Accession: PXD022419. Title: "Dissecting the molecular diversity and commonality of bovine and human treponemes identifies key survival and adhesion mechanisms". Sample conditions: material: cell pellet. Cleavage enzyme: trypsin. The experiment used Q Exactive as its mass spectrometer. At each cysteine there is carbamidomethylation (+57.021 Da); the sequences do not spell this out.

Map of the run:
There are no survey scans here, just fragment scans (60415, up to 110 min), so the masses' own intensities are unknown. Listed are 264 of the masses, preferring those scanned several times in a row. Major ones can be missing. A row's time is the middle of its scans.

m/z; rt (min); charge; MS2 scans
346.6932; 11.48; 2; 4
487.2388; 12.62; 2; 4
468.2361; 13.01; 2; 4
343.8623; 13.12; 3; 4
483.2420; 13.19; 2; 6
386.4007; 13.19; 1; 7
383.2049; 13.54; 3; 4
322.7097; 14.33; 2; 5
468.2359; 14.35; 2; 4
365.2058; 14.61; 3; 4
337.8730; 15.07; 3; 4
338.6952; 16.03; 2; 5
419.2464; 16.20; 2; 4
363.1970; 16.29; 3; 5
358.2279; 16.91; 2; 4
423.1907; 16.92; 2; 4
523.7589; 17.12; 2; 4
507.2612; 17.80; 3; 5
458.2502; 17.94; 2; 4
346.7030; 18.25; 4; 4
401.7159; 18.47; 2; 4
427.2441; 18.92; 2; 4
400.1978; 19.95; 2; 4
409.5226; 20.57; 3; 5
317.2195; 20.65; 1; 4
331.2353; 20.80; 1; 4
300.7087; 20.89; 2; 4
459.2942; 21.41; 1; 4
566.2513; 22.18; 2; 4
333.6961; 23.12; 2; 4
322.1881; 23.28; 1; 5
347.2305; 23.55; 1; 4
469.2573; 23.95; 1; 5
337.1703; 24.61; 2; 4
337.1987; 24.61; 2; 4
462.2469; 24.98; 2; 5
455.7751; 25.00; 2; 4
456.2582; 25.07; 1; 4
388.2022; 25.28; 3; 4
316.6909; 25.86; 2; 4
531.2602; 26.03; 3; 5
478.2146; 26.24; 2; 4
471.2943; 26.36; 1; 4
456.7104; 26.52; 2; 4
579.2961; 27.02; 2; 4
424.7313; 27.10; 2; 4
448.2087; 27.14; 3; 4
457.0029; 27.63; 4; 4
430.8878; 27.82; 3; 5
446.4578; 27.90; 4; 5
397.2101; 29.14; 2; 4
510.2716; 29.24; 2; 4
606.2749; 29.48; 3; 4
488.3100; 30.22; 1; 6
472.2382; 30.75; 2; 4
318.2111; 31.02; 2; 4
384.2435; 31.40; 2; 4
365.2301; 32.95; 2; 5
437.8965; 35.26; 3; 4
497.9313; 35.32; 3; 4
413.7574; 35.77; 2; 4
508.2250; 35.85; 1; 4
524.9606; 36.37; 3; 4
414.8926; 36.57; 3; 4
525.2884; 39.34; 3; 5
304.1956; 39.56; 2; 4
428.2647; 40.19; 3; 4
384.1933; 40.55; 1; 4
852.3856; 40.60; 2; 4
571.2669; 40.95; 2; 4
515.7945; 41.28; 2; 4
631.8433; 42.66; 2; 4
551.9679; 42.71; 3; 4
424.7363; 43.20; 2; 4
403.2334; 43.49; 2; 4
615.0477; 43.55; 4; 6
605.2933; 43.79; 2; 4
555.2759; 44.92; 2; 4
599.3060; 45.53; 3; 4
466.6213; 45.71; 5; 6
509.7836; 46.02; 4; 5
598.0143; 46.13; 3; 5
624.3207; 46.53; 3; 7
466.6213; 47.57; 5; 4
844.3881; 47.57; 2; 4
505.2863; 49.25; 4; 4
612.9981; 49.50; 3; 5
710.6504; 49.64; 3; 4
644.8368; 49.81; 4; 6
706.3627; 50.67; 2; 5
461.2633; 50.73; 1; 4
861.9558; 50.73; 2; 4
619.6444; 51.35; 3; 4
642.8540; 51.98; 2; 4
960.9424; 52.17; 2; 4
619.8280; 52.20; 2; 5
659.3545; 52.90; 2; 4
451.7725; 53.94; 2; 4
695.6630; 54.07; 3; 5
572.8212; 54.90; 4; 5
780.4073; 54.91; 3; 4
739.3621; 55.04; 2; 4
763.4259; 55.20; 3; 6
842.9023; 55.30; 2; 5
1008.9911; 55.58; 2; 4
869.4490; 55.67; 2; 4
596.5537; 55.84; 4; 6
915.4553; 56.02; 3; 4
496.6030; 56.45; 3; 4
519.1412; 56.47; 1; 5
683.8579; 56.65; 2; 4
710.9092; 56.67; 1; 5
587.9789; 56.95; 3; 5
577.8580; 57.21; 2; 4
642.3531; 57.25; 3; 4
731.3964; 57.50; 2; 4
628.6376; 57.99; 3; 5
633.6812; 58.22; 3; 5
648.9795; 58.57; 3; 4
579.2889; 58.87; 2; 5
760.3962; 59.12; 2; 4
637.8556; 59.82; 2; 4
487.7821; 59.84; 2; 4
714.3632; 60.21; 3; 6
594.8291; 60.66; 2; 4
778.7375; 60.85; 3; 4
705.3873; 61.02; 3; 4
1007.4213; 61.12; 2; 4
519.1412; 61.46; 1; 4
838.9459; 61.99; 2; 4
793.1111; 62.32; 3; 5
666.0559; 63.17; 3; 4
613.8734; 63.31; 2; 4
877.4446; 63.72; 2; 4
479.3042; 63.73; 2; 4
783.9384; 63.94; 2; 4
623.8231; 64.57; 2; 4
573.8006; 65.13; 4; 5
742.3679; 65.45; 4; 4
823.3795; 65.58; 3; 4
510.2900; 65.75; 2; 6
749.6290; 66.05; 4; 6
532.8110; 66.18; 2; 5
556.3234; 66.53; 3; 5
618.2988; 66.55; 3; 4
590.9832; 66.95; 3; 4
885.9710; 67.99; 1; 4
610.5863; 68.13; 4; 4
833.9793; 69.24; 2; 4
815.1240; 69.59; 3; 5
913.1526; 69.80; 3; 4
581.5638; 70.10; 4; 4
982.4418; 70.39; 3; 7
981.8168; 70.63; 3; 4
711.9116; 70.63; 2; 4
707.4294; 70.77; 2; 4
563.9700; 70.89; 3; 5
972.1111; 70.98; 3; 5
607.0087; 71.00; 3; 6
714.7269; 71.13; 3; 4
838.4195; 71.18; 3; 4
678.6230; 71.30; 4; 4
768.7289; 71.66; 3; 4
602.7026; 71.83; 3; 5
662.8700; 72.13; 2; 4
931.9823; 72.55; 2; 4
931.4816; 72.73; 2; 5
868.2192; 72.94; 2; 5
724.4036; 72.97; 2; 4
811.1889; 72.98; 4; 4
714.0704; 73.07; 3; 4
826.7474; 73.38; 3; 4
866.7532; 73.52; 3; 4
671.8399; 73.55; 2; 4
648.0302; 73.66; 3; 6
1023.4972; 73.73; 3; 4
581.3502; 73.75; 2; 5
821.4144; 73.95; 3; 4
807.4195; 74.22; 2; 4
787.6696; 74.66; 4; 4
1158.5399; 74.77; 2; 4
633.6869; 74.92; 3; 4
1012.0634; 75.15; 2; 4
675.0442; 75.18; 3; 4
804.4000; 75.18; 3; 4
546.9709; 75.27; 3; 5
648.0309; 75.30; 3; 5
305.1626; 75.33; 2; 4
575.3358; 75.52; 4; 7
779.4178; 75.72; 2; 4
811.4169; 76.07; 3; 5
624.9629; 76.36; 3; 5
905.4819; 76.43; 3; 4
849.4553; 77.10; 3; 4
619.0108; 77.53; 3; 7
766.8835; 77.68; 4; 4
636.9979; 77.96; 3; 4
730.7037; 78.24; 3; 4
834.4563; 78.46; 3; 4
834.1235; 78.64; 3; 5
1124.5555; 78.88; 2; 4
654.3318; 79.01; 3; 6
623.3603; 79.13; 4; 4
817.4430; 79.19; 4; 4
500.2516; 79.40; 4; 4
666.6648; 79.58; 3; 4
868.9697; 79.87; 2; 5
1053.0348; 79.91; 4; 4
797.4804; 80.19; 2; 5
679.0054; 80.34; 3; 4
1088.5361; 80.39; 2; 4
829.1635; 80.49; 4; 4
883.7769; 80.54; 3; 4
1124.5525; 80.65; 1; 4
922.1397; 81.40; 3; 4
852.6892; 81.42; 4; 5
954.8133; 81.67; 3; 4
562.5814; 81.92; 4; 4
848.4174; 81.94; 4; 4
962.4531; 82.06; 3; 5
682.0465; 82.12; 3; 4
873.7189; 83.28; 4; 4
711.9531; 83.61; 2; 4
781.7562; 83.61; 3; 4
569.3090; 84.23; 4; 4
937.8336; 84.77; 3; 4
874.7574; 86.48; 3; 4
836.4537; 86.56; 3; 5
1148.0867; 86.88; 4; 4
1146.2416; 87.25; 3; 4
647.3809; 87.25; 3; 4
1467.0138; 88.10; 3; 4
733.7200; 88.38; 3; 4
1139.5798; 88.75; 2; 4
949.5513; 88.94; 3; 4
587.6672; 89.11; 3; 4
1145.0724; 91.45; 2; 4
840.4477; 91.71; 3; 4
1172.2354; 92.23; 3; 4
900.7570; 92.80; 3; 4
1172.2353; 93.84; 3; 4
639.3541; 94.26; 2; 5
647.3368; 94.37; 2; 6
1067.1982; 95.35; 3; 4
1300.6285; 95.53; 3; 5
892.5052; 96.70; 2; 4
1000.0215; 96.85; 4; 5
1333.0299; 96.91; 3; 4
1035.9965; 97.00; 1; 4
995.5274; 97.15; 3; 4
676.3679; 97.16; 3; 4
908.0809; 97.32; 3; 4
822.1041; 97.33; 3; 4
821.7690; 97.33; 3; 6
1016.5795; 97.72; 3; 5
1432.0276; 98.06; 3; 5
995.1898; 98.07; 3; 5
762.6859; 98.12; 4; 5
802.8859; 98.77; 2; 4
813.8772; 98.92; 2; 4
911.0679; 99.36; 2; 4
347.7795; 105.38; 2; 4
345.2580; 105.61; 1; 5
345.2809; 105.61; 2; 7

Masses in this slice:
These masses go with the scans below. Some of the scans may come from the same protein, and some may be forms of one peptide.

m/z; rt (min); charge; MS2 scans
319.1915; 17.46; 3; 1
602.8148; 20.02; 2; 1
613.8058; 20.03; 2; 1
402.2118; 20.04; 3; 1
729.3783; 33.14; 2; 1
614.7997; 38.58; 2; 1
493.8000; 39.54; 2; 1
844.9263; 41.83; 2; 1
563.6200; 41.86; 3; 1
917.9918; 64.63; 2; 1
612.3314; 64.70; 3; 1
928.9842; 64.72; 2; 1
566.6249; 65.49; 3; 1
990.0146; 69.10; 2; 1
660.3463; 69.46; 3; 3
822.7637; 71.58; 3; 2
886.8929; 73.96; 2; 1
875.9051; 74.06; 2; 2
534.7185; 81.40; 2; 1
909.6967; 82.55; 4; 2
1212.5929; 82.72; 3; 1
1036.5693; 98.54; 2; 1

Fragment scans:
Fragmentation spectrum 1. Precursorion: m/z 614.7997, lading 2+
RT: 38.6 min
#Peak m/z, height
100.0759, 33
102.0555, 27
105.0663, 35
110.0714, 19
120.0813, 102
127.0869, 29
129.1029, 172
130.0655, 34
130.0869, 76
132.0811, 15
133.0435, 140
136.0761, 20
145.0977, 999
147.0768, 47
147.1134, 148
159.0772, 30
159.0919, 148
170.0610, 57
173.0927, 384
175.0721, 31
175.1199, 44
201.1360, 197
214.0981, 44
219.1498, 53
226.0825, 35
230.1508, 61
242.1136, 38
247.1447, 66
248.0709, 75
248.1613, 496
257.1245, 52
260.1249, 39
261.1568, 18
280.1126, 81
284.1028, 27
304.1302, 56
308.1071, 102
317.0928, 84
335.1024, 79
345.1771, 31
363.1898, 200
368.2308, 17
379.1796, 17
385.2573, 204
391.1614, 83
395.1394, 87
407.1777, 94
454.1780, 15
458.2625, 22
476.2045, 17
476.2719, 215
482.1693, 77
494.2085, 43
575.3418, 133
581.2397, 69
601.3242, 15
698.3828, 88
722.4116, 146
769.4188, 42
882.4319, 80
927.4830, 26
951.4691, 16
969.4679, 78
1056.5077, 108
Ranked matches:
1. TASSCFVIDTK [0.99]
From: Phosphate acetyltransferase (pta, A0A0B7GS72, Treponema phagedenis)
Annotation: 147.11 y1; 248.16 y2; 363.19 y3; 476.27 y4; 575.34 y5; 722.41 y6; 969.47 y8; 1056.51 y9; 173.09 b2; 260.12 b3; 129.10 y1-H2O; 130.09 y1-NH3; 230.15 y2-H2O; 345.18 y3-H2O; 458.26 y4-H2O; 951.47 y8-H2O; 242.11 b3-H2O; 145.10 a2; 147.08 internal-SS-CO; 159.08 internal-AS; 175.07 internal-SS; 219.15 internal-FV-CO; 247.14 internal-FV; 248.07 internal-SC; 280.11 internal-CF-CO; 308.11 internal-CF; 317.09 internal-SSC-H2O; 335.10 internal-SSC; 395.14 internal-SCF; 407.18 internal-CFV; 482.17 internal-SSCF; 494.21 internal-SCFV; 120.08 imm F; 133.04 imm C(cam)

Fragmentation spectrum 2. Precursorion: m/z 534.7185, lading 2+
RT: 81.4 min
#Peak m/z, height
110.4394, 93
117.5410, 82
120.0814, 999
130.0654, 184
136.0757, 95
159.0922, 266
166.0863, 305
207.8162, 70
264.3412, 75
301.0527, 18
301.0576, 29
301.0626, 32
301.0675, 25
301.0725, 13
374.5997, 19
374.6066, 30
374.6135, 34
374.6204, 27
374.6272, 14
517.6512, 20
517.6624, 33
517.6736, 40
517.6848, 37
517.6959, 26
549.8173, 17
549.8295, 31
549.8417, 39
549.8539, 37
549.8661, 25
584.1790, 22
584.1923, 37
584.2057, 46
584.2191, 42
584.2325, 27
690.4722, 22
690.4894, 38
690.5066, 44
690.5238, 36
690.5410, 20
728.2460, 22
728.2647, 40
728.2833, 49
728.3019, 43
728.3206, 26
Ranked matches: not identified

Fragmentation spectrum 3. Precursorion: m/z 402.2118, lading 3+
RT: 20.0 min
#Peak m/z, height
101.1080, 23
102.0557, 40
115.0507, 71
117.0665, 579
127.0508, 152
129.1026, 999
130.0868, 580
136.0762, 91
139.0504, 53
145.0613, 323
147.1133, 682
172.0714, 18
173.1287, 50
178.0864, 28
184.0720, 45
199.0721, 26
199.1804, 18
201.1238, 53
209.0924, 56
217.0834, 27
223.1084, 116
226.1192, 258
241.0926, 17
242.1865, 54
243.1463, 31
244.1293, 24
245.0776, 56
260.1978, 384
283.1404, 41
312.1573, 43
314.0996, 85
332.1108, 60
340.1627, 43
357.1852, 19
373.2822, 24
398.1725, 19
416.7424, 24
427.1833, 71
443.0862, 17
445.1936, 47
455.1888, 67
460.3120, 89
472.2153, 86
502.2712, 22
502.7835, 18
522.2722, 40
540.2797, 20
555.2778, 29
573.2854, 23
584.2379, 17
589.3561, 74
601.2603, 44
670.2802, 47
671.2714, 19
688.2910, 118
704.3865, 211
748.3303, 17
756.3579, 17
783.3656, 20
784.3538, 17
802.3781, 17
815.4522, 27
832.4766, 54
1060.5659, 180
Ranked matches:
1. GSGGNKDESILK [0.99]
From: Phosphate acetyltransferase (pta, A0A0B7GS72, Treponema phagedenis)
Annotation: 147.11 y1; 260.20 y2; 373.28 y3; 460.31 y4; 589.36 y5; 704.39 y6; 832.48 y7; 416.74 y7 2+; 502.27 y9 2+; 1060.57 y10; 145.06 b2; 129.10 y1-H2O; 130.09 y1-NH3; 242.19 y2-H2O; 815.45 y7-NH3; 522.27 y10-NH3 2+; 127.05 b2-H2O; 184.07 b3-H2O; 241.09 b4-H2O; 117.07 a2; 115.05 internal-GG; 172.07 internal-GN; 173.13 internal-SI-CO; 199.07 internal-ES-H2O; 201.12 internal-SI; 217.08 internal-ES; 243.15 internal-NK; 244.13 internal-KD; 245.08 internal-DE; 314.10 internal-DES-H2O; 332.11 internal-DES; 445.19 internal-DESI; 101.11 imm K; 102.06 imm E

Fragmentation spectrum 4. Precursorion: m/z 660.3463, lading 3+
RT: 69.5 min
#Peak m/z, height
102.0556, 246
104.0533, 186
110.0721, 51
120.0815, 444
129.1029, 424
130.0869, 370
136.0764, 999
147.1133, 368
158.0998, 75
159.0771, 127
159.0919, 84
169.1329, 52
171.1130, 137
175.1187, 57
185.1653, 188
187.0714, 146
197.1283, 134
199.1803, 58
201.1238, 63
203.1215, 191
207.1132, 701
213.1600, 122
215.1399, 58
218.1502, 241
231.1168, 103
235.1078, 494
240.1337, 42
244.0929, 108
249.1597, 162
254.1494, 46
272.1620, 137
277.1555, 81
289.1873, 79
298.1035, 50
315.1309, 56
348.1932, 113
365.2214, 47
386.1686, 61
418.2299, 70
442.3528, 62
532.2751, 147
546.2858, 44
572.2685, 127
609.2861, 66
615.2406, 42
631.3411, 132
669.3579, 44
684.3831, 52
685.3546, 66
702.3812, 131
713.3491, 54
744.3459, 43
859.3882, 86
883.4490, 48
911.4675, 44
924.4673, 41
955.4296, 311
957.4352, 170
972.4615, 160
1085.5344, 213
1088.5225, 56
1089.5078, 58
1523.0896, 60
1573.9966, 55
Ranked matches:
1. MVSALYLIGEEAAVNEAAK [0.99]
From: Phosphate acetyltransferase (pta, A0A0B7GS72, Treponema phagedenis)
Annotation: 147.11 y1; 218.15 y2; 289.19 y3; 418.23 y4; 532.28 y5; 631.34 y6; 702.38 y7; 1088.52 y11; 231.12 b2; 129.10 y1-H2O; 130.09 y1-NH3; 201.12 y2-NH3; 272.16 y3-NH3; 685.35 y7-NH3; 203.12 a2; 315.13 internal-NEA; 348.19 internal-ALY; 386.17 internal-NEAA; 102.06 imm E; 104.05 imm M; 136.08 imm Y

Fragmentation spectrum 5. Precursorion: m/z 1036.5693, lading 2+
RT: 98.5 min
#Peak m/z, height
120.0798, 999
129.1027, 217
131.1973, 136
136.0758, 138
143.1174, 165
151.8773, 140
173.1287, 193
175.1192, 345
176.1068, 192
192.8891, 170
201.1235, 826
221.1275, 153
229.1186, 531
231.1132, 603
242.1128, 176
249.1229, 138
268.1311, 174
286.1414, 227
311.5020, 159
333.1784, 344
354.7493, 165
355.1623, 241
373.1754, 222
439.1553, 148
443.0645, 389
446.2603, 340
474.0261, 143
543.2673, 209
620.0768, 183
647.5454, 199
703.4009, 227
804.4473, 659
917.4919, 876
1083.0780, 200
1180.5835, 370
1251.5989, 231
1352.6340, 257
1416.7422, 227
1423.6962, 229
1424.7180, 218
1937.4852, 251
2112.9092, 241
Ranked matches:
1. DISGLGIAELWLTGTVLGEK [0.90]
From: Ribosomal RNA small subunit methyltransferase E (rsmE, A0A0B7GSI0, Treponema phagedenis)
Annotation: 333.18 y3; 446.26 y4; 703.40 y7; 804.45 y8; 229.12 b2; 373.18 b4; 543.27 b6; 129.10 y1-H2O; 355.16 b4-H2O; 201.12 a2

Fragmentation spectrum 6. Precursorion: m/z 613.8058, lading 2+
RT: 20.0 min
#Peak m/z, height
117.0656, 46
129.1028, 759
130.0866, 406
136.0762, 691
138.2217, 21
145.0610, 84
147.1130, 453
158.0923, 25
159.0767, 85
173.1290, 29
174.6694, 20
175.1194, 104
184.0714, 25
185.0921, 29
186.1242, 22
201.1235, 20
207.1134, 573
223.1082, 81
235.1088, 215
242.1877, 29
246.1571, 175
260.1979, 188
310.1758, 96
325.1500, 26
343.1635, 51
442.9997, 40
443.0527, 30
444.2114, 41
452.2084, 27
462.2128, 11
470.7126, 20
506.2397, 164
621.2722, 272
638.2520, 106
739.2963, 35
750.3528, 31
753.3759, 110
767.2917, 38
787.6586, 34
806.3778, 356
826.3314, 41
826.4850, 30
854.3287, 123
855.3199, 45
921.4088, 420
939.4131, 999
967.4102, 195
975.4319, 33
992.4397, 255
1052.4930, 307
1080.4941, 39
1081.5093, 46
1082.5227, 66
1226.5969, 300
Relative to scan 3, the neutral mass is about 21.98 Da heavier. The peaks in common include scan 3's b2, y1 and y2.
Ranked matches:
1. GSGGNKDESILK with a sodium ion in place of a proton (+21.982 Da); the site is not settled [0.90]
From: Phosphate acetyltransferase (pta, A0A0B7GS72, Treponema phagedenis)
Annotation: 147.11 y1; 260.20 y2; 145.06 b2; 638.25 b7; 767.29 b8; 854.33 b9; 967.41 b10; 1080.49 b11; 129.10 y1-H2O; 130.09 y1-NH3; 242.19 y2-H2O; 184.07 b3-H2O; 117.07 a2; 739.30 a8; 826.33 a9; 939.41 a10; 1052.49 a11; 1226.60 precursor

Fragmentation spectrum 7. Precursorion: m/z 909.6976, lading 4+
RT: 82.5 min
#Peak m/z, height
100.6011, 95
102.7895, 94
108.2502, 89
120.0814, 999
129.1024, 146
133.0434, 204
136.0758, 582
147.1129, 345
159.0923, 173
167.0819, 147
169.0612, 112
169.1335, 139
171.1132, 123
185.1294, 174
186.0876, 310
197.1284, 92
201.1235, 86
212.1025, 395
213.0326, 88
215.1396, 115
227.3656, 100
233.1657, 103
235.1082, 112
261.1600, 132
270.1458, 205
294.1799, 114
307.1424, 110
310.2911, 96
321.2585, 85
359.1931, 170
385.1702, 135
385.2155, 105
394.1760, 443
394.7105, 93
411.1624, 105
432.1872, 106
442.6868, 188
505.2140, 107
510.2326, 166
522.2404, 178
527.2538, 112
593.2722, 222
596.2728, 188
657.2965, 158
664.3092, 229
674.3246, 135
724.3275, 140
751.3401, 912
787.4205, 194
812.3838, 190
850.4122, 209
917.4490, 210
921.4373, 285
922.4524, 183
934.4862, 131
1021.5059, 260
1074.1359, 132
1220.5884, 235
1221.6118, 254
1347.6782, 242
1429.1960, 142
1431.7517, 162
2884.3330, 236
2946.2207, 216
Ranked matches:
1. QGANGVFIFSDCAVIPNPSAEQLADIAVSAAQSCK [0.90]
From: Phosphate acetyltransferase (pta, A0A0B7GS72, Treponema phagedenis)
Annotation: 147.11 y1; 307.14 y2; 394.18 y3; 522.24 y4; 593.27 y5; 664.31 y6; 751.34 y7; 850.41 y8; 921.44 y9; 1220.59 y12; 186.09 b2; 527.25 b6; 674.32 b7; 787.42 b8; 934.49 b9; 1021.51 b10; 129.10 y1-H2O; 505.21 y4-NH3; 169.06 b2-NH3; 411.16 b5-NH3; 510.23 b6-NH3; 657.30 b7-NH3; 917.45 b9-NH3; 171.11 internal-AV; 185.13 internal-LA; 212.10 internal-PN; 233.17 internal-FI-CO; 235.11 internal-FS; 261.16 internal-FI; 385.17 internal-PSAE; 120.08 imm F; 133.04 imm C(cam)

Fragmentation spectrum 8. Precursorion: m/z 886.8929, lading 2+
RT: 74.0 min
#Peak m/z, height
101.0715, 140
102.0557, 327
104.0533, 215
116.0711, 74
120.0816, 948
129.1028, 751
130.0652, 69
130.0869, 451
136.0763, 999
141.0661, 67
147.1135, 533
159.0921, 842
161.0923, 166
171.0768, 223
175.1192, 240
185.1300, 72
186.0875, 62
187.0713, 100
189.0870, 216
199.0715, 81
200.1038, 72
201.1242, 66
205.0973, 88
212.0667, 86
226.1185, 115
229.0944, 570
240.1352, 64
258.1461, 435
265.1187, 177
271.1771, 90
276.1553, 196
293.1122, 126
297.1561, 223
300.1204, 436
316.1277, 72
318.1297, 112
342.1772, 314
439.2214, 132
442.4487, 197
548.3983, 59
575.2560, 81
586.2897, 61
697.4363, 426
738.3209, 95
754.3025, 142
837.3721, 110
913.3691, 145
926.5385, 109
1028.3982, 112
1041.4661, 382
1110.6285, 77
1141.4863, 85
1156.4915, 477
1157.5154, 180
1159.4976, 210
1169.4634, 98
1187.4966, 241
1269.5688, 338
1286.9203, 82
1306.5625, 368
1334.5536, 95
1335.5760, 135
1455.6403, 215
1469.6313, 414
Ranked matches:
1. TSEWLDGFASAFYEK + a sodium ion in place of a proton (+21.982 Da) (site open) [0.90]
From: Phosphate acetyltransferase (pta, A0A0B7GS72, Treponema phagedenis)
Annotation: 147.11 y1; 276.16 y2; 439.22 y3; 586.29 y4; 1156.49 y10; 1269.57 y11; 1455.64 y12; 189.09 b2; 318.13 b3; 754.30 b6; 1187.50 b11; 1334.55 b12; 129.10 y1-H2O; 130.09 y1-NH3; 258.15 y2-H2O; 171.08 b2-H2O; 300.12 b3-H2O; 161.09 a2; 1159.50 a11; 205.10 internal-GF; 265.12 internal-YE-CO; 293.11 internal-YE; 316.13 internal-EW; 102.06 imm E; 120.08 imm F; 136.08 imm Y; 159.09 imm W

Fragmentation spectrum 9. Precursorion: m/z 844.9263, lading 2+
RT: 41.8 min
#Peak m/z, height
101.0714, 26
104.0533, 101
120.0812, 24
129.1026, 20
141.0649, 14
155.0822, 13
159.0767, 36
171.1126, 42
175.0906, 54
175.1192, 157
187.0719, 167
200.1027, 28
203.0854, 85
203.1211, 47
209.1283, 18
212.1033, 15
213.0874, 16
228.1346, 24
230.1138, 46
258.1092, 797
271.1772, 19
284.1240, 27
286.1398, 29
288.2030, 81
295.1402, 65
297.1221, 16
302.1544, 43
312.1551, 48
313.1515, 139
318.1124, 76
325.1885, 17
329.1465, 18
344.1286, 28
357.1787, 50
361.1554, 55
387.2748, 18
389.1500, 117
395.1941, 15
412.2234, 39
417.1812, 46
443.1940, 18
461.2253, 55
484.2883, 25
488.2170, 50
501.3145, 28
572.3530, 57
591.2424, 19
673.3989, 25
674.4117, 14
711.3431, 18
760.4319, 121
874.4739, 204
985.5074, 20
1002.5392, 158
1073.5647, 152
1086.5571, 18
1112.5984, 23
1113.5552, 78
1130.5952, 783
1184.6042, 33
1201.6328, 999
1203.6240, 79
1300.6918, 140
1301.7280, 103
Ranked matches:
1. ADAMVAGAQNSTANVLR [0.99]
From: Phosphate acetyltransferase (pta, A0A0B7GS72, Treponema phagedenis)
Annotation: 175.12 y1; 288.20 y2; 387.27 y3; 501.31 y4; 572.35 y5; 673.40 y6; 760.43 y7; 874.47 y8; 1002.54 y9; 1073.56 y10; 1130.60 y11; 1201.63 y12; 1300.69 y13; 187.07 b2; 258.11 b3; 389.15 b4; 488.22 b5; 271.18 y2-NH3; 484.29 y4-NH3; 985.51 y9-NH3; 1113.56 y11-NH3; 1184.60 y12-NH3; 159.08 a2; 230.11 a3; 361.16 a4; 171.11 internal-VA; 175.09 internal-AM-CO; 200.10 internal-AQ; 203.09 internal-AM; 228.13 internal-VAG; 302.15 internal-AMV; 318.11 internal-DAM; 417.18 internal-DAMV; 101.07 imm Q; 104.05 imm M

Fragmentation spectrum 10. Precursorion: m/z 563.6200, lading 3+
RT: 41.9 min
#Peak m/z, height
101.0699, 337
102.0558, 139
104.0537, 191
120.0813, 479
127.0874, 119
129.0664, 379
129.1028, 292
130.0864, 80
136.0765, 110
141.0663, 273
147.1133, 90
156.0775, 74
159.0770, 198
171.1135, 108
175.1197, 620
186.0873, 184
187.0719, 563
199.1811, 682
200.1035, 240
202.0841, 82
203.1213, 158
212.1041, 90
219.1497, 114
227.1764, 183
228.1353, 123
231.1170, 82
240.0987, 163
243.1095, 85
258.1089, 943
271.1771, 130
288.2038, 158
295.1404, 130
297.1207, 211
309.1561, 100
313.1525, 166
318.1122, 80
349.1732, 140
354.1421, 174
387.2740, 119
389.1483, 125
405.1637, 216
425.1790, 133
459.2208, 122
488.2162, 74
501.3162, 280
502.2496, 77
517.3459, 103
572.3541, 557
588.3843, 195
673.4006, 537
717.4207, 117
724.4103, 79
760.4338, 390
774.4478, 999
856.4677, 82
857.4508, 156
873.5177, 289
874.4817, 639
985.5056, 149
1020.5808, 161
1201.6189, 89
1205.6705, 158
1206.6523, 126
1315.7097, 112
The same neutral mass as scan 9, in a different charge state and at about the same time. Shared peaks include scan 9's y1, y2, y3, y4, y5, y6, y7 and y8.
Ranked matches:
1. ADAMVAGAQNSTANVLR [0.99]
From: Phosphate acetyltransferase (pta, A0A0B7GS72, Treponema phagedenis)
Annotation: 175.12 y1; 288.20 y2; 387.27 y3; 501.32 y4; 572.35 y5; 673.40 y6; 760.43 y7; 874.48 y8; 187.07 b2; 258.11 b3; 389.15 b4; 488.22 b5; 271.18 y2-NH3; 856.47 y8-H2O; 857.45 y8-NH3; 985.51 y9-NH3; 240.10 b3-H2O; 159.08 a2; 129.07 internal-AG; 171.11 internal-VA; 186.09 internal-AN; 200.10 internal-AQ; 202.08 internal-NS; 203.12 internal-MV-CO; 228.14 internal-VAG; 231.12 internal-MV; 243.11 internal-QN; 318.11 internal-DAM; 101.07 imm Q; 104.05 imm M

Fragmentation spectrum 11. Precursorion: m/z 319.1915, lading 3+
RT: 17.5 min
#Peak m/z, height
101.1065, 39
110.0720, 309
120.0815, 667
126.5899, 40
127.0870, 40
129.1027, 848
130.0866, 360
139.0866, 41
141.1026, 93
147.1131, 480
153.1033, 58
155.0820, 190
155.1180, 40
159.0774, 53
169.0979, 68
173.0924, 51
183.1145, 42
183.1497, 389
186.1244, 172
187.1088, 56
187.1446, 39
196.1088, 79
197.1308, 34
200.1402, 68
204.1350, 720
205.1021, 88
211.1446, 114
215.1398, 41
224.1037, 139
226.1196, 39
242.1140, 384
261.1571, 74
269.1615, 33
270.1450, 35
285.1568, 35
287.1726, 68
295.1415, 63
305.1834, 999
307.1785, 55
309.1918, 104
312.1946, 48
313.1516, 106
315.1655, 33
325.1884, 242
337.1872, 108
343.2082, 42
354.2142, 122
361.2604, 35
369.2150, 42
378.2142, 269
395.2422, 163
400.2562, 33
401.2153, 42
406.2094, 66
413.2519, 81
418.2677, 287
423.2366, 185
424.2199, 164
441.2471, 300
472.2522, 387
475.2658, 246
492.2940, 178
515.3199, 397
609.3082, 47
Ranked matches:
1. KAPGSPITGK [0.99]
From: Phosphate acetyltransferase (pta, A0A0B7GS72, Treponema phagedenis)
Annotation: 147.11 y1; 204.14 y2; 305.18 y3; 418.27 y4; 515.32 y5; 200.14 b2; 354.21 b4; 441.25 b5; 129.10 y1-H2O; 130.09 y1-NH3; 186.12 y2-H2O; 187.11 y2-NH3; 287.17 y3-H2O; 400.26 y4-H2O; 183.11 b2-NH3; 337.19 b4-NH3; 169.10 b4-NH3 2+; 423.24 b5-H2O; 424.22 b5-NH3; 101.11 a1; 413.25 a5; 127.09 internal-PG-CO; 155.08 internal-PG; 159.08 internal-TG; 183.15 internal-PI-CO; 187.14 internal-IT-CO; 197.13 internal-IT-H2O; 211.14 internal-PI; 215.14 internal-IT; 224.10 internal-PGS-H2O; 226.12 internal-APG; 242.11 internal-PGS; 312.19 internal-PIT; 313.15 internal-APGS; 369.22 internal-PITG

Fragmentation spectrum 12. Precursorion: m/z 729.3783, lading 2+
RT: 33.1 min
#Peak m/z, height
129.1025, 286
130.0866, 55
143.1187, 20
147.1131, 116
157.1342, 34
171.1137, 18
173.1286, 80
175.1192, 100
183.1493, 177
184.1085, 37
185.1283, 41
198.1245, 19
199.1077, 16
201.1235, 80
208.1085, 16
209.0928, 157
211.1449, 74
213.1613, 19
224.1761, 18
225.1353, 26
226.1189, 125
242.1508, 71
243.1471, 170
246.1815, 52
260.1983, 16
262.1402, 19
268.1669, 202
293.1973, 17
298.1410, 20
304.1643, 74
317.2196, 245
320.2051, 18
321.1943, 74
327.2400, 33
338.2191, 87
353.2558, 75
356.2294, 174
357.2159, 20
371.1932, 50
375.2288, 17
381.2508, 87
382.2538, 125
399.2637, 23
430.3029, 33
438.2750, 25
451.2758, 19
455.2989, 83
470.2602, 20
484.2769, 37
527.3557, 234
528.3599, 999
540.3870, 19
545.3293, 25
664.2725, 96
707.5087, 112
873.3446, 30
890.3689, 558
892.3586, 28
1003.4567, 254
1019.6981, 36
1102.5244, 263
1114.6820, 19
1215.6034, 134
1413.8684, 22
Ranked matches:
1. NKLVLPEACEER [0.99]
From: Phosphate acetyltransferase (pta, A0A0B7GS72, Treponema phagedenis)
Annotation: 175.12 y1; 304.16 y2; 664.27 y5; 890.37 y7; 1003.46 y8; 1102.52 y9; 1215.60 y10; 243.15 b2; 356.23 b3; 455.30 b4; 873.34 y7-NH3; 225.14 b2-H2O; 226.12 b2-NH3; 338.22 b3-H2O; 438.28 b4-NH3; 298.14 internal-PEA

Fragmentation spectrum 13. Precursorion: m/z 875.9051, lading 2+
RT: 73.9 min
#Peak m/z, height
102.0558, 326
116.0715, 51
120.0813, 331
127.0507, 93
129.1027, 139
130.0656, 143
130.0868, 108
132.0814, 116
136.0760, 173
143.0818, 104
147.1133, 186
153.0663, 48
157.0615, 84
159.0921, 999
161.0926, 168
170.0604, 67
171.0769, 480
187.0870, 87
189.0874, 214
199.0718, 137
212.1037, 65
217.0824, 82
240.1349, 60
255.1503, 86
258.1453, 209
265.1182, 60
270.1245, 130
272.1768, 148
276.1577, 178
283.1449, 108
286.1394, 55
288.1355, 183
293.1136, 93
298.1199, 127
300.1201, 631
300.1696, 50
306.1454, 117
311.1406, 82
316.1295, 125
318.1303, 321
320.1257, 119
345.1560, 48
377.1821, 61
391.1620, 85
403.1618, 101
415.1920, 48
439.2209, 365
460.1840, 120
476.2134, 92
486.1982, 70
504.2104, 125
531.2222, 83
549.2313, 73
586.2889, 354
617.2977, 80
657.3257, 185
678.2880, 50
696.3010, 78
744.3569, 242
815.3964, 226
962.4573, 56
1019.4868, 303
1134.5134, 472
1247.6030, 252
Against scan 8, this peptide measures about 21.98 Da lighter. Recurring here: scan 8's b2, b3, y1, y2, y3 and y4. Moved by the same mass: scan 8's y10 to 1134.51, y11 to 1247.60.
Ranked matches:
1. TSEWLDGFASAFYEK [0.99]
From: Phosphate acetyltransferase (pta, A0A0B7GS72, Treponema phagedenis)
Annotation: 147.11 y1; 276.16 y2; 439.22 y3; 586.29 y4; 657.33 y5; 744.36 y6; 815.40 y7; 962.46 y8; 1019.49 y9; 1134.51 y10; 1247.60 y11; 189.09 b2; 318.13 b3; 504.21 b4; 617.30 b5; 129.10 y1-H2O; 130.09 y1-NH3; 258.15 y2-H2O; 171.08 b2-H2O; 300.12 b3-H2O; 486.20 b4-H2O; 161.09 a2; 476.21 a4; 199.07 internal-SE-H2O; 217.08 internal-SE; 265.12 internal-YE-CO; 272.18 internal-WL-CO; 283.14 internal-FY-CO; 286.14 internal-LDG; 288.14 internal-EW-CO; 293.11 internal-YE; 298.12 internal-EW-H2O; 300.17 internal-WL; 306.15 internal-FAS; 311.14 internal-FY; 316.13 internal-EW; 320.13 internal-DGF; 377.18 internal-FASA; 391.16 internal-DGFA; 403.16 internal-SEW; 102.06 imm E; 120.08 imm F; 136.08 imm Y; 159.09 imm W

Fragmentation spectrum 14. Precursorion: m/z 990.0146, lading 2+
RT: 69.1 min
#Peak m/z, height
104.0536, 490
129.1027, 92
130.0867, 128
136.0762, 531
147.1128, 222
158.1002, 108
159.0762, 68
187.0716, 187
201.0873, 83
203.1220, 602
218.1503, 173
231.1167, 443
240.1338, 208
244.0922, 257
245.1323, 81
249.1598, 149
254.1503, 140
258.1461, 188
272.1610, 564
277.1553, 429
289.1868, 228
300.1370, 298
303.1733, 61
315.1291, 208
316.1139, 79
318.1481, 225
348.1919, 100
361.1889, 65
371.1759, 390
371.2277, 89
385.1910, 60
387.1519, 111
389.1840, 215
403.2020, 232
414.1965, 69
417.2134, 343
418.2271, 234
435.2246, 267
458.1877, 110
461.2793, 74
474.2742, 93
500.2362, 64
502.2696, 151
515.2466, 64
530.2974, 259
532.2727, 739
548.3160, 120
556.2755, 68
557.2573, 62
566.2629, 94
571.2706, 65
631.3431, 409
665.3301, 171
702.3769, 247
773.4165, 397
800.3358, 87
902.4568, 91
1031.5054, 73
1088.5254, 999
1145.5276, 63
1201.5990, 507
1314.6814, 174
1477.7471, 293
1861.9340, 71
Same neutral mass as scan 4, at another charge and at about the same time. Shared peaks include scan 4's y1, y2, y3, y4, y5, y6, y7 and y11.
Ranked matches:
1. MVSALYLIGEEAAVNEAAK [0.99]
From: Phosphate acetyltransferase (pta, A0A0B7GS72, Treponema phagedenis)
Annotation: 147.11 y1; 218.15 y2; 289.19 y3; 418.23 y4; 532.27 y5; 631.34 y6; 702.38 y7; 773.42 y8; 902.46 y9; 1031.51 y10; 1088.53 y11; 1201.60 y12; 1314.68 y13; 1477.75 y14; 231.12 b2; 318.15 b3; 389.18 b4; 502.27 b5; 665.33 b6; 129.10 y1-H2O; 130.09 y1-NH3; 272.16 y3-NH3; 515.25 y5-NH3; 300.14 b3-H2O; 371.18 b4-H2O; 203.12 a2; 361.19 a4; 474.27 a5; 159.08 internal-SA; 187.07 internal-GE; 201.09 internal-EA; 240.13 internal-VSA-H2O; 244.09 internal-NE; 249.16 internal-LY-CO; 258.15 internal-VSA; 277.16 internal-LY; 315.13 internal-NEA; 316.11 internal-GEE; 348.19 internal-ALY; 371.23 internal-VSAL; 387.15 internal-GEEA; 414.20 internal-AVNE; 435.22 internal-SALY; 461.28 internal-ALYL; 104.05 imm M; 136.08 imm Y

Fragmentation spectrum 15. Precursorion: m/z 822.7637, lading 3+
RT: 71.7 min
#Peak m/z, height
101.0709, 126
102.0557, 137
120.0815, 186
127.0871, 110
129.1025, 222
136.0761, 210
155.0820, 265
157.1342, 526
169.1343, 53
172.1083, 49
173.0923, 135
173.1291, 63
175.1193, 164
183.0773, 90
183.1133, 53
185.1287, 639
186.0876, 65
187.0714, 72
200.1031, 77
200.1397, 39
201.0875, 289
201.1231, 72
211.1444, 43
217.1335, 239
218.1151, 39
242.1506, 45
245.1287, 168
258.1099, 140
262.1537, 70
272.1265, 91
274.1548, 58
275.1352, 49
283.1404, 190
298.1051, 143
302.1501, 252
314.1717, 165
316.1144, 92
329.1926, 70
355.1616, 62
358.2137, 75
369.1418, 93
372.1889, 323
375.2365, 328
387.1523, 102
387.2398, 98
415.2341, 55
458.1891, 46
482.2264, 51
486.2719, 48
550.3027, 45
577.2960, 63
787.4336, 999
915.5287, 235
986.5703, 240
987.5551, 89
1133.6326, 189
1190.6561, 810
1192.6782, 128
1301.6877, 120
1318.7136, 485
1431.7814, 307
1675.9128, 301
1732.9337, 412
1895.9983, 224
Ranked matches:
1. LAEADAYGPFLQGFAKPLSDLSR [0.99]
From: Phosphate acetyltransferase (pta, A0A0B7GS72, Treponema phagedenis)
Annotation: 175.12 y1; 262.15 y2; 375.24 y3; 577.30 y5; 787.43 y7; 915.53 y8; 986.57 y9; 1133.63 y10; 1190.66 y11; 1318.71 y12; 1675.91 y15; 1732.93 y16; 1896.00 y17; 185.13 b2; 314.17 b3; 1301.69 y12-NH3; 482.23 b5-H2O; 157.13 a2; 127.09 internal-GP-CO; 155.08 internal-GP; 173.09 internal-AE-CO; 173.13 internal-LS-CO; 183.08 internal-AE-H2O; 183.11 internal-LS-H2O; 186.09 internal-QG; 187.07 internal-AD; 200.14 internal-AK; 201.09 internal-AE; 201.12 internal-LS; 211.14 internal-PL; 217.13 internal-PF-CO; 242.15 internal-LQ; 245.13 internal-PF; 258.11 internal-ADA; 272.13 internal-AEA; 298.11 internal-EAD-H2O; 302.15 internal-GPF; 316.11 internal-EAD; 358.21 internal-PFL; 387.15 internal-AEAD; 415.23 internal-GPFL; 486.27 internal-PFLQ; 101.07 imm Q; 102.06 imm E; 120.08 imm F; 136.08 imm Y

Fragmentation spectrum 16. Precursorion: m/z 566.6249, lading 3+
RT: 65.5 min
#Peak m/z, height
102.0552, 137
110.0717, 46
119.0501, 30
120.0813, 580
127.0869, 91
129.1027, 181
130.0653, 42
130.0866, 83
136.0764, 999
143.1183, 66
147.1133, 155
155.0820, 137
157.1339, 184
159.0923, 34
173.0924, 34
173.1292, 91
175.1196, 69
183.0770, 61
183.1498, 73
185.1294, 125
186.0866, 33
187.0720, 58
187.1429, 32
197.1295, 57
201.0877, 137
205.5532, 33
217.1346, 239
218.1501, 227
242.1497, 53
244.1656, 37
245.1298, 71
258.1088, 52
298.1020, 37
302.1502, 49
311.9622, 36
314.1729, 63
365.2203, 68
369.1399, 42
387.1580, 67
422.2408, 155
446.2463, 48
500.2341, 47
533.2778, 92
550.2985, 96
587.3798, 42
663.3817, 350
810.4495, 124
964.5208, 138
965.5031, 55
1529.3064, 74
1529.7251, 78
Compared with scan 15, the neutral mass is about 768.42 Da lighter. The peaks in common include scan 15's b2 and b3. Moved by the same mass: scan 15's y8 to 147.11 (y1 here), y9 to 218.15 (y2 here), y10 to 365.22 (y3 here), y11 to 422.24 (y4 here), y12 to 550.30 (y5 here).
Ranked matches:
1. LAEADAYGPFLQGFAK [0.99]
From: Phosphate acetyltransferase (pta, A0A0B7GS72, Treponema phagedenis)
Annotation: 147.11 y1; 218.15 y2; 365.22 y3; 422.24 y4; 550.30 y5; 663.38 y6; 810.45 y7; 964.52 y9; 185.13 b2; 314.17 b3; 500.23 b5; 129.10 y1-H2O; 130.09 y1-NH3; 533.28 y5-NH3; 157.13 a2; 127.09 internal-GP-CO; 155.08 internal-GP; 173.09 internal-AE-CO; 183.08 internal-AE-H2O; 186.09 internal-QG; 187.07 internal-AD; 201.09 internal-AE; 217.13 internal-PF-CO; 242.15 internal-LQ; 245.13 internal-PF; 258.11 internal-ADA; 302.15 internal-GPF; 102.06 imm E; 120.08 imm F; 136.08 imm Y

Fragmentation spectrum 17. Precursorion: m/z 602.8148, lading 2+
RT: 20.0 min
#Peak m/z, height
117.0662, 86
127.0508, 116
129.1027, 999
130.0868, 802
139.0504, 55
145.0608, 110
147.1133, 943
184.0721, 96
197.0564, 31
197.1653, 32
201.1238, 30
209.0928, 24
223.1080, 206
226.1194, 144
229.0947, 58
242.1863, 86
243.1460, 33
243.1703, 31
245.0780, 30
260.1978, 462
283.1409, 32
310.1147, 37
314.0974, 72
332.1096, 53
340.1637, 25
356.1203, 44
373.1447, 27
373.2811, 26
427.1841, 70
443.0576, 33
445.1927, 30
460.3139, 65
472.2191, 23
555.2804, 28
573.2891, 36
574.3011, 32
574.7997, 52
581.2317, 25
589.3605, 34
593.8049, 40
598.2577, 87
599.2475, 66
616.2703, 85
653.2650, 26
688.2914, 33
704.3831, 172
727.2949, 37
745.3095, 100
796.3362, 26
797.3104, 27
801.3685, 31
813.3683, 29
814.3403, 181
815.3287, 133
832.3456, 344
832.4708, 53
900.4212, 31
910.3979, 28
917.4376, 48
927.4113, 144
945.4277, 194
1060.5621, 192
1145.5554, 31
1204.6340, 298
Same neutral mass as scan 3, at another charge and at about the same time. Recurring here: that scan's y1, y2, y3, y4, y5, y6, y7 and y10.
Ranked matches:
1. GSGGNKDESILK [0.99]
From: Phosphate acetyltransferase (pta, A0A0B7GS72, Treponema phagedenis)
Annotation: 147.11 y1; 260.20 y2; 373.28 y3; 460.31 y4; 589.36 y5; 704.38 y6; 832.47 y7; 1060.56 y10; 574.30 y11 2+; 145.06 b2; 373.14 b5; 616.27 b7; 745.31 b8; 832.35 b9; 945.43 b10; 129.10 y1-H2O; 130.09 y1-NH3; 242.19 y2-H2O; 243.17 y2-NH3; 127.05 b2-H2O; 184.07 b3-H2O; 356.12 b5-NH3; 598.26 b7-H2O; 599.25 b7-NH3; 727.29 b8-H2O; 814.34 b9-H2O; 815.33 b9-NH3; 927.41 b10-H2O; 117.07 a2; 917.44 a10; 593.80 precursor-H2O 2+; 201.12 internal-SI; 229.09 internal-GGN; 243.15 internal-NK; 245.08 internal-DE; 314.10 internal-DES-H2O; 332.11 internal-DES; 445.19 internal-DESI

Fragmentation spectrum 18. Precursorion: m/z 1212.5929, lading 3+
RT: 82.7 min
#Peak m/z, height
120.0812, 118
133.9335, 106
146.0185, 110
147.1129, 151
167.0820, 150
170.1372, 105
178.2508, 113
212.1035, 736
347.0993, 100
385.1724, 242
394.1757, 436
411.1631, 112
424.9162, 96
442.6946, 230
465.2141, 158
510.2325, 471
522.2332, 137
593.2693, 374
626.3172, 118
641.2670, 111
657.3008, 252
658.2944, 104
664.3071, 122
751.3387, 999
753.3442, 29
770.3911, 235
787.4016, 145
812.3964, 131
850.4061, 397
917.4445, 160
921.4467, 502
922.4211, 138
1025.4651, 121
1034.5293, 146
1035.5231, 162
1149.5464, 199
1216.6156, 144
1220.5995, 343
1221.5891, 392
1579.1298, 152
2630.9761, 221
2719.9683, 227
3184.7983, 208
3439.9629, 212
The same neutral mass as scan 7, in a different charge state and at about the same time. Recurring here: scan 7's y3, y4, y5, y6, y7, y8, y9 and y12.
Ranked matches:
1. QGANGVFIFSDCAVIPNPSAEQLADIAVSAAQSCK [0.90]
From: Phosphate acetyltransferase (pta, A0A0B7GS72, Treponema phagedenis)
Annotation: 147.11 y1; 394.18 y3; 522.23 y4; 593.27 y5; 664.31 y6; 751.34 y7; 850.41 y8; 921.45 y9; 1034.53 y10; 1149.55 y11; 1220.60 y12; 787.40 b8; 411.16 b5-NH3; 510.23 b6-NH3; 657.30 b7-NH3; 770.39 b8-NH3; 917.44 b9-NH3; 212.10 internal-PN; 347.10 internal-DCA; 385.17 internal-PSAE; 626.32 internal-PSAEQL; 120.08 imm F

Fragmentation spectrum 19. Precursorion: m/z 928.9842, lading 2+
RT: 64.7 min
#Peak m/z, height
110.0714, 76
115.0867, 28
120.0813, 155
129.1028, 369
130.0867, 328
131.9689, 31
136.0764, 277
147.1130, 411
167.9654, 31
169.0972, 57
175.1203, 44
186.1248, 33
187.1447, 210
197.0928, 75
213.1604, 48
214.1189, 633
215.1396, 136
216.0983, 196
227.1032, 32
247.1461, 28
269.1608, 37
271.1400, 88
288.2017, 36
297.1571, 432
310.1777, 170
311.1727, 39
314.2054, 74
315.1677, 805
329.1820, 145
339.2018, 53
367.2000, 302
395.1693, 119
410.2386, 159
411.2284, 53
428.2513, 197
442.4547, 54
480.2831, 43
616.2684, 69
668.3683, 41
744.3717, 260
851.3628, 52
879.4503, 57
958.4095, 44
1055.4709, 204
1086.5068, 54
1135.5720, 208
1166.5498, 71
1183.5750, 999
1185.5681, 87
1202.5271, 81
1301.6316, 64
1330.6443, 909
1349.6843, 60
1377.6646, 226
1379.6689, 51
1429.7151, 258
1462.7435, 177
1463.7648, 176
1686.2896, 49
Ranked matches:
1. VNTLVFPNLDAGNIGYK + a sodium ion in place of a proton (+21.982 Da) (site open) [0.90]
From: Phosphate acetyltransferase (pta, A0A0B7GS72, Treponema phagedenis)
Annotation: 147.11 y1; 310.18 y2; 367.20 y3; 480.28 y4; 1183.58 y11; 1330.64 y12; 1429.72 y13; 879.45 y16 2+; 214.12 b2; 315.17 b3; 428.25 b4; 1135.57 b10; 129.10 y1-H2O; 130.09 y1-NH3; 1166.55 y11-NH3; 197.09 b2-NH3; 297.16 b3-H2O; 410.24 b4-H2O; 411.23 b4-NH3; 186.12 a2; 187.14 internal-TL-CO; 213.16 internal-LV; 215.14 internal-TL; 216.10 internal-NT; 247.15 internal-VF; 311.17 internal-NTL-H2O; 329.18 internal-NTL; 120.08 imm F; 136.08 imm Y

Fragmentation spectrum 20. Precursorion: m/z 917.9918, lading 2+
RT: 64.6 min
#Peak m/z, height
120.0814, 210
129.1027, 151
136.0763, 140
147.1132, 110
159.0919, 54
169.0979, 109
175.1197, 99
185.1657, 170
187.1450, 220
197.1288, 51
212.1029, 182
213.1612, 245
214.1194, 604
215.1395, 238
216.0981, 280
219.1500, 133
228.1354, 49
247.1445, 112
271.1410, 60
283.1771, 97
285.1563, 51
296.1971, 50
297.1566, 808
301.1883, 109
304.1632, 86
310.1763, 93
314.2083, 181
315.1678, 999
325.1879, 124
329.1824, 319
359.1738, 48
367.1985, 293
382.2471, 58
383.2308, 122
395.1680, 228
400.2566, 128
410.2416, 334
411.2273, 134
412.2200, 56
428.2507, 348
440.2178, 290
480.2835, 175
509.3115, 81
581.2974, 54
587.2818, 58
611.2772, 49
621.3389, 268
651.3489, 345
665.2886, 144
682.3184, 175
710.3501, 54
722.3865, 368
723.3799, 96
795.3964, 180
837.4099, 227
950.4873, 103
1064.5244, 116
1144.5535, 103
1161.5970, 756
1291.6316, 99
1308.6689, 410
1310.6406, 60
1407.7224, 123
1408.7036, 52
Compared with scan 19, this peptide measures about 21.98 Da lighter. Recurring here: scan 19's b2, b3, b4, y1, y2, y3 and y4. Moved by the same mass: that scan's y11 to 1161.60, y12 to 1308.67, y13 to 1407.72.
Ranked matches:
1. VNTLVFPNLDAGNIGYK [0.99]
From: Phosphate acetyltransferase (pta, A0A0B7GS72, Treponema phagedenis)
Annotation: 147.11 y1; 310.18 y2; 367.20 y3; 480.28 y4; 651.35 y6; 722.39 y7; 837.41 y8; 950.49 y9; 1161.60 y11; 581.30 y11 2+; 1308.67 y12; 1407.72 y13; 214.12 b2; 315.17 b3; 428.25 b4; 129.10 y1-H2O; 1144.55 y11-NH3; 1291.63 y12-NH3; 297.16 b3-H2O; 410.24 b4-H2O; 411.23 b4-NH3; 509.31 b5-H2O; 400.26 a4; 185.17 internal-LV-CO; 187.15 internal-TL-CO; 197.13 internal-TL-H2O; 212.10 internal-PN; 213.16 internal-LV; 215.14 internal-TL; 216.10 internal-NT; 219.15 internal-VF-CO; 228.14 internal-NL; 247.14 internal-VF; 285.16 internal-GNI; 296.20 internal-TLV-H2O; 314.21 internal-TLV; 325.19 internal-PNL; 329.18 internal-NTL; 359.17 internal-FPN; 440.22 internal-PNLD; 120.08 imm F; 136.08 imm Y

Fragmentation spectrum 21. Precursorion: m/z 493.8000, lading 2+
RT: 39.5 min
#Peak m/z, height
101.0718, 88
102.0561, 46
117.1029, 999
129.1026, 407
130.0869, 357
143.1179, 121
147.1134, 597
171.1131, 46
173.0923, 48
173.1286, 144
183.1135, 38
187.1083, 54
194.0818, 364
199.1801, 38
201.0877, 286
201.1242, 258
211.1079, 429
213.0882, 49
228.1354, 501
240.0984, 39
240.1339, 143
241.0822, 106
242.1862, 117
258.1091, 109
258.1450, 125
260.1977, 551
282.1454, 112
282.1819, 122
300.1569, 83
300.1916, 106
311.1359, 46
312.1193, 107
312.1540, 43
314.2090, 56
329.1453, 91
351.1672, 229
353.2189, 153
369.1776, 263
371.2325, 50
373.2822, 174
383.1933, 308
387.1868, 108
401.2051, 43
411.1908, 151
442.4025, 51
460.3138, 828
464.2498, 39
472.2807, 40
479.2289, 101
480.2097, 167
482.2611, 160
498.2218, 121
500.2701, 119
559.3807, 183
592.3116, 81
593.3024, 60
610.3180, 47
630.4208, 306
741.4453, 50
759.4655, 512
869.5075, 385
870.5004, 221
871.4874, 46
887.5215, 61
Ranked matches:
1. VQEAVSLLK [0.99]
From: Phosphate acetyltransferase (pta, A0A0B7GS72, Treponema phagedenis)
Annotation: 147.11 y1; 260.20 y2; 373.28 y3; 460.31 y4; 559.38 y5; 630.42 y6; 759.47 y7; 887.52 y8; 228.14 b2; 129.10 y1-H2O; 130.09 y1-NH3; 242.19 y2-H2O; 371.23 y7-H2O 2+; 869.51 y8-H2O; 870.50 y8-NH3; 211.11 b2-NH3; 411.19 b4-NH3; 143.12 internal-AV-CO; 171.11 internal-AV; 173.09 internal-EA-CO; 173.13 internal-SL-CO; 183.11 internal-SL-H2O; 187.11 internal-VS; 201.09 internal-EA; 201.12 internal-SL; 240.10 internal-QE-H2O; 240.13 internal-AVS-H2O; 258.11 internal-QE; 258.15 internal-AVS; 282.15 internal-EAV-H2O; 282.18 internal-VSL-H2O; 300.16 internal-EAV; 300.19 internal-VSL; 311.14 internal-QEA-H2O; 314.21 internal-SLL; 329.15 internal-QEA; 387.19 internal-EAVS; 101.07 imm Q; 102.06 imm E

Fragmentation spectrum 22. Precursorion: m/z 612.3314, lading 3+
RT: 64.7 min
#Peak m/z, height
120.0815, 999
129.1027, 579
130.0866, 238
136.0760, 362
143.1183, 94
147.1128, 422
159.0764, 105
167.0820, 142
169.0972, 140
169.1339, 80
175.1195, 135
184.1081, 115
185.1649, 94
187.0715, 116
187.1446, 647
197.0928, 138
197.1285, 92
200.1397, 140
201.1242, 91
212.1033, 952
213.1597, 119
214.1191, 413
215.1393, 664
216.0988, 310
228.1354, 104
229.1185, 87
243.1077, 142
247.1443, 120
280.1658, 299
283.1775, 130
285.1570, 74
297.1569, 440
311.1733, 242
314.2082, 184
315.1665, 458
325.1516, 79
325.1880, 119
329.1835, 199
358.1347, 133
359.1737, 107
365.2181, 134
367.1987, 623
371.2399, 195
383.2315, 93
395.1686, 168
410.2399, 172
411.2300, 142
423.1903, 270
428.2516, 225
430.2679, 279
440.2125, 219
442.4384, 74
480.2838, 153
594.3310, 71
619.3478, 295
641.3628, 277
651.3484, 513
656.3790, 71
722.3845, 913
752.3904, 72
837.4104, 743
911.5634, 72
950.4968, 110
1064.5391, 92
The same neutral mass as scan 20, at another charge and at about the same time. The peaks in common include scan 20's b4, y1, y3, y4, y6, y7, y8 and y9.
Ranked matches:
1. VNTLVFPNLDAGNIGYK [0.99]
From: Phosphate acetyltransferase (pta, A0A0B7GS72, Treponema phagedenis)
Annotation: 147.11 y1; 367.20 y3; 480.28 y4; 594.33 y5; 651.35 y6; 722.38 y7; 837.41 y8; 950.50 y9; 1064.54 y10; 214.12 b2; 315.17 b3; 428.25 b4; 129.10 y1-H2O; 130.09 y1-NH3; 752.39 y14-NH3 2+; 197.09 b2-NH3; 297.16 b3-H2O; 410.24 b4-H2O; 656.38 b6-H2O; 159.08 internal-DA-CO; 184.11 internal-PN-CO; 185.16 internal-LV-CO; 187.07 internal-DA; 187.14 internal-TL-CO; 197.13 internal-TL-H2O; 200.14 internal-NL-CO; 201.12 internal-LD-CO; 212.10 internal-PN; 213.16 internal-LV; 215.14 internal-TL; 216.10 internal-NT; 228.14 internal-NL; 229.12 internal-LD; 243.11 internal-AGN; 247.14 internal-VF; 285.16 internal-GNI; 311.17 internal-NTL-H2O; 314.21 internal-TLV; 325.19 internal-PNL; 329.18 internal-NTL; 358.13 internal-DAGN; 359.17 internal-FPN; 440.21 internal-PNLD; 120.08 imm F; 136.08 imm Y

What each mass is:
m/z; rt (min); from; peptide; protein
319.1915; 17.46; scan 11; KAPGSPITGK; pta
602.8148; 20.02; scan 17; GSGGNKDESILK; pta
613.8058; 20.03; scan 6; GSGGNKDESILK, carrying a sodium ion in place of a proton (+21.982 Da) at an undetermined site; pta
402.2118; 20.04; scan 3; GSGGNKDESILK; pta
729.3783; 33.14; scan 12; NKLVLPEACEER; pta
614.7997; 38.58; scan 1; TASSCFVIDTK; pta
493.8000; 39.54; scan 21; VQEAVSLLK; pta
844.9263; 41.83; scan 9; ADAMVAGAQNSTANVLR; pta
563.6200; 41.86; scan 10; ADAMVAGAQNSTANVLR; pta
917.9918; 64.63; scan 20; VNTLVFPNLDAGNIGYK; pta
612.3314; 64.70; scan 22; VNTLVFPNLDAGNIGYK; pta
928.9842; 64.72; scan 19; VNTLVFPNLDAGNIGYK plus a sodium ion in place of a proton (+21.982 Da), site not determined; pta
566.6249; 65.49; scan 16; LAEADAYGPFLQGFAK; pta
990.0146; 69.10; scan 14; MVSALYLIGEEAAVNEAAK; pta
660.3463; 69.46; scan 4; MVSALYLIGEEAAVNEAAK; pta
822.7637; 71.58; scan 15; LAEADAYGPFLQGFAKPLSDLSR; pta
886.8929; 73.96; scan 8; TSEWLDGFASAFYEK with a sodium ion in place of a proton (+21.982 Da) (unlocalised); pta
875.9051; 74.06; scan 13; TSEWLDGFASAFYEK; pta
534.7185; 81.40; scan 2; unknown; -
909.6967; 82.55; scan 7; QGANGVFIFSDCAVIPNPSAEQLADIAVSAAQSCK; pta
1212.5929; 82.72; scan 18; QGANGVFIFSDCAVIPNPSAEQLADIAVSAAQSCK; pta
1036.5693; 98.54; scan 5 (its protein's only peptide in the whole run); DISGLGIAELWLTGTVLGEK; rsmE (rests on one peptide)

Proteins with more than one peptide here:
- Scans 1, 3, 4, 6, 7, 8, 9, 10, 11, 12, 13, 14, 15, 16, 17, 18, 19, 20, 21 and 22: 12 peptides of Phosphate acetyltransferase (pta, A0A0B7GS72, Treponema phagedenis). These scans cover residues 16-27, 40-58, 74-88, 119-135, 149-159, 163-197, 215-235, 261-287 and 292-314 of its 335 residues.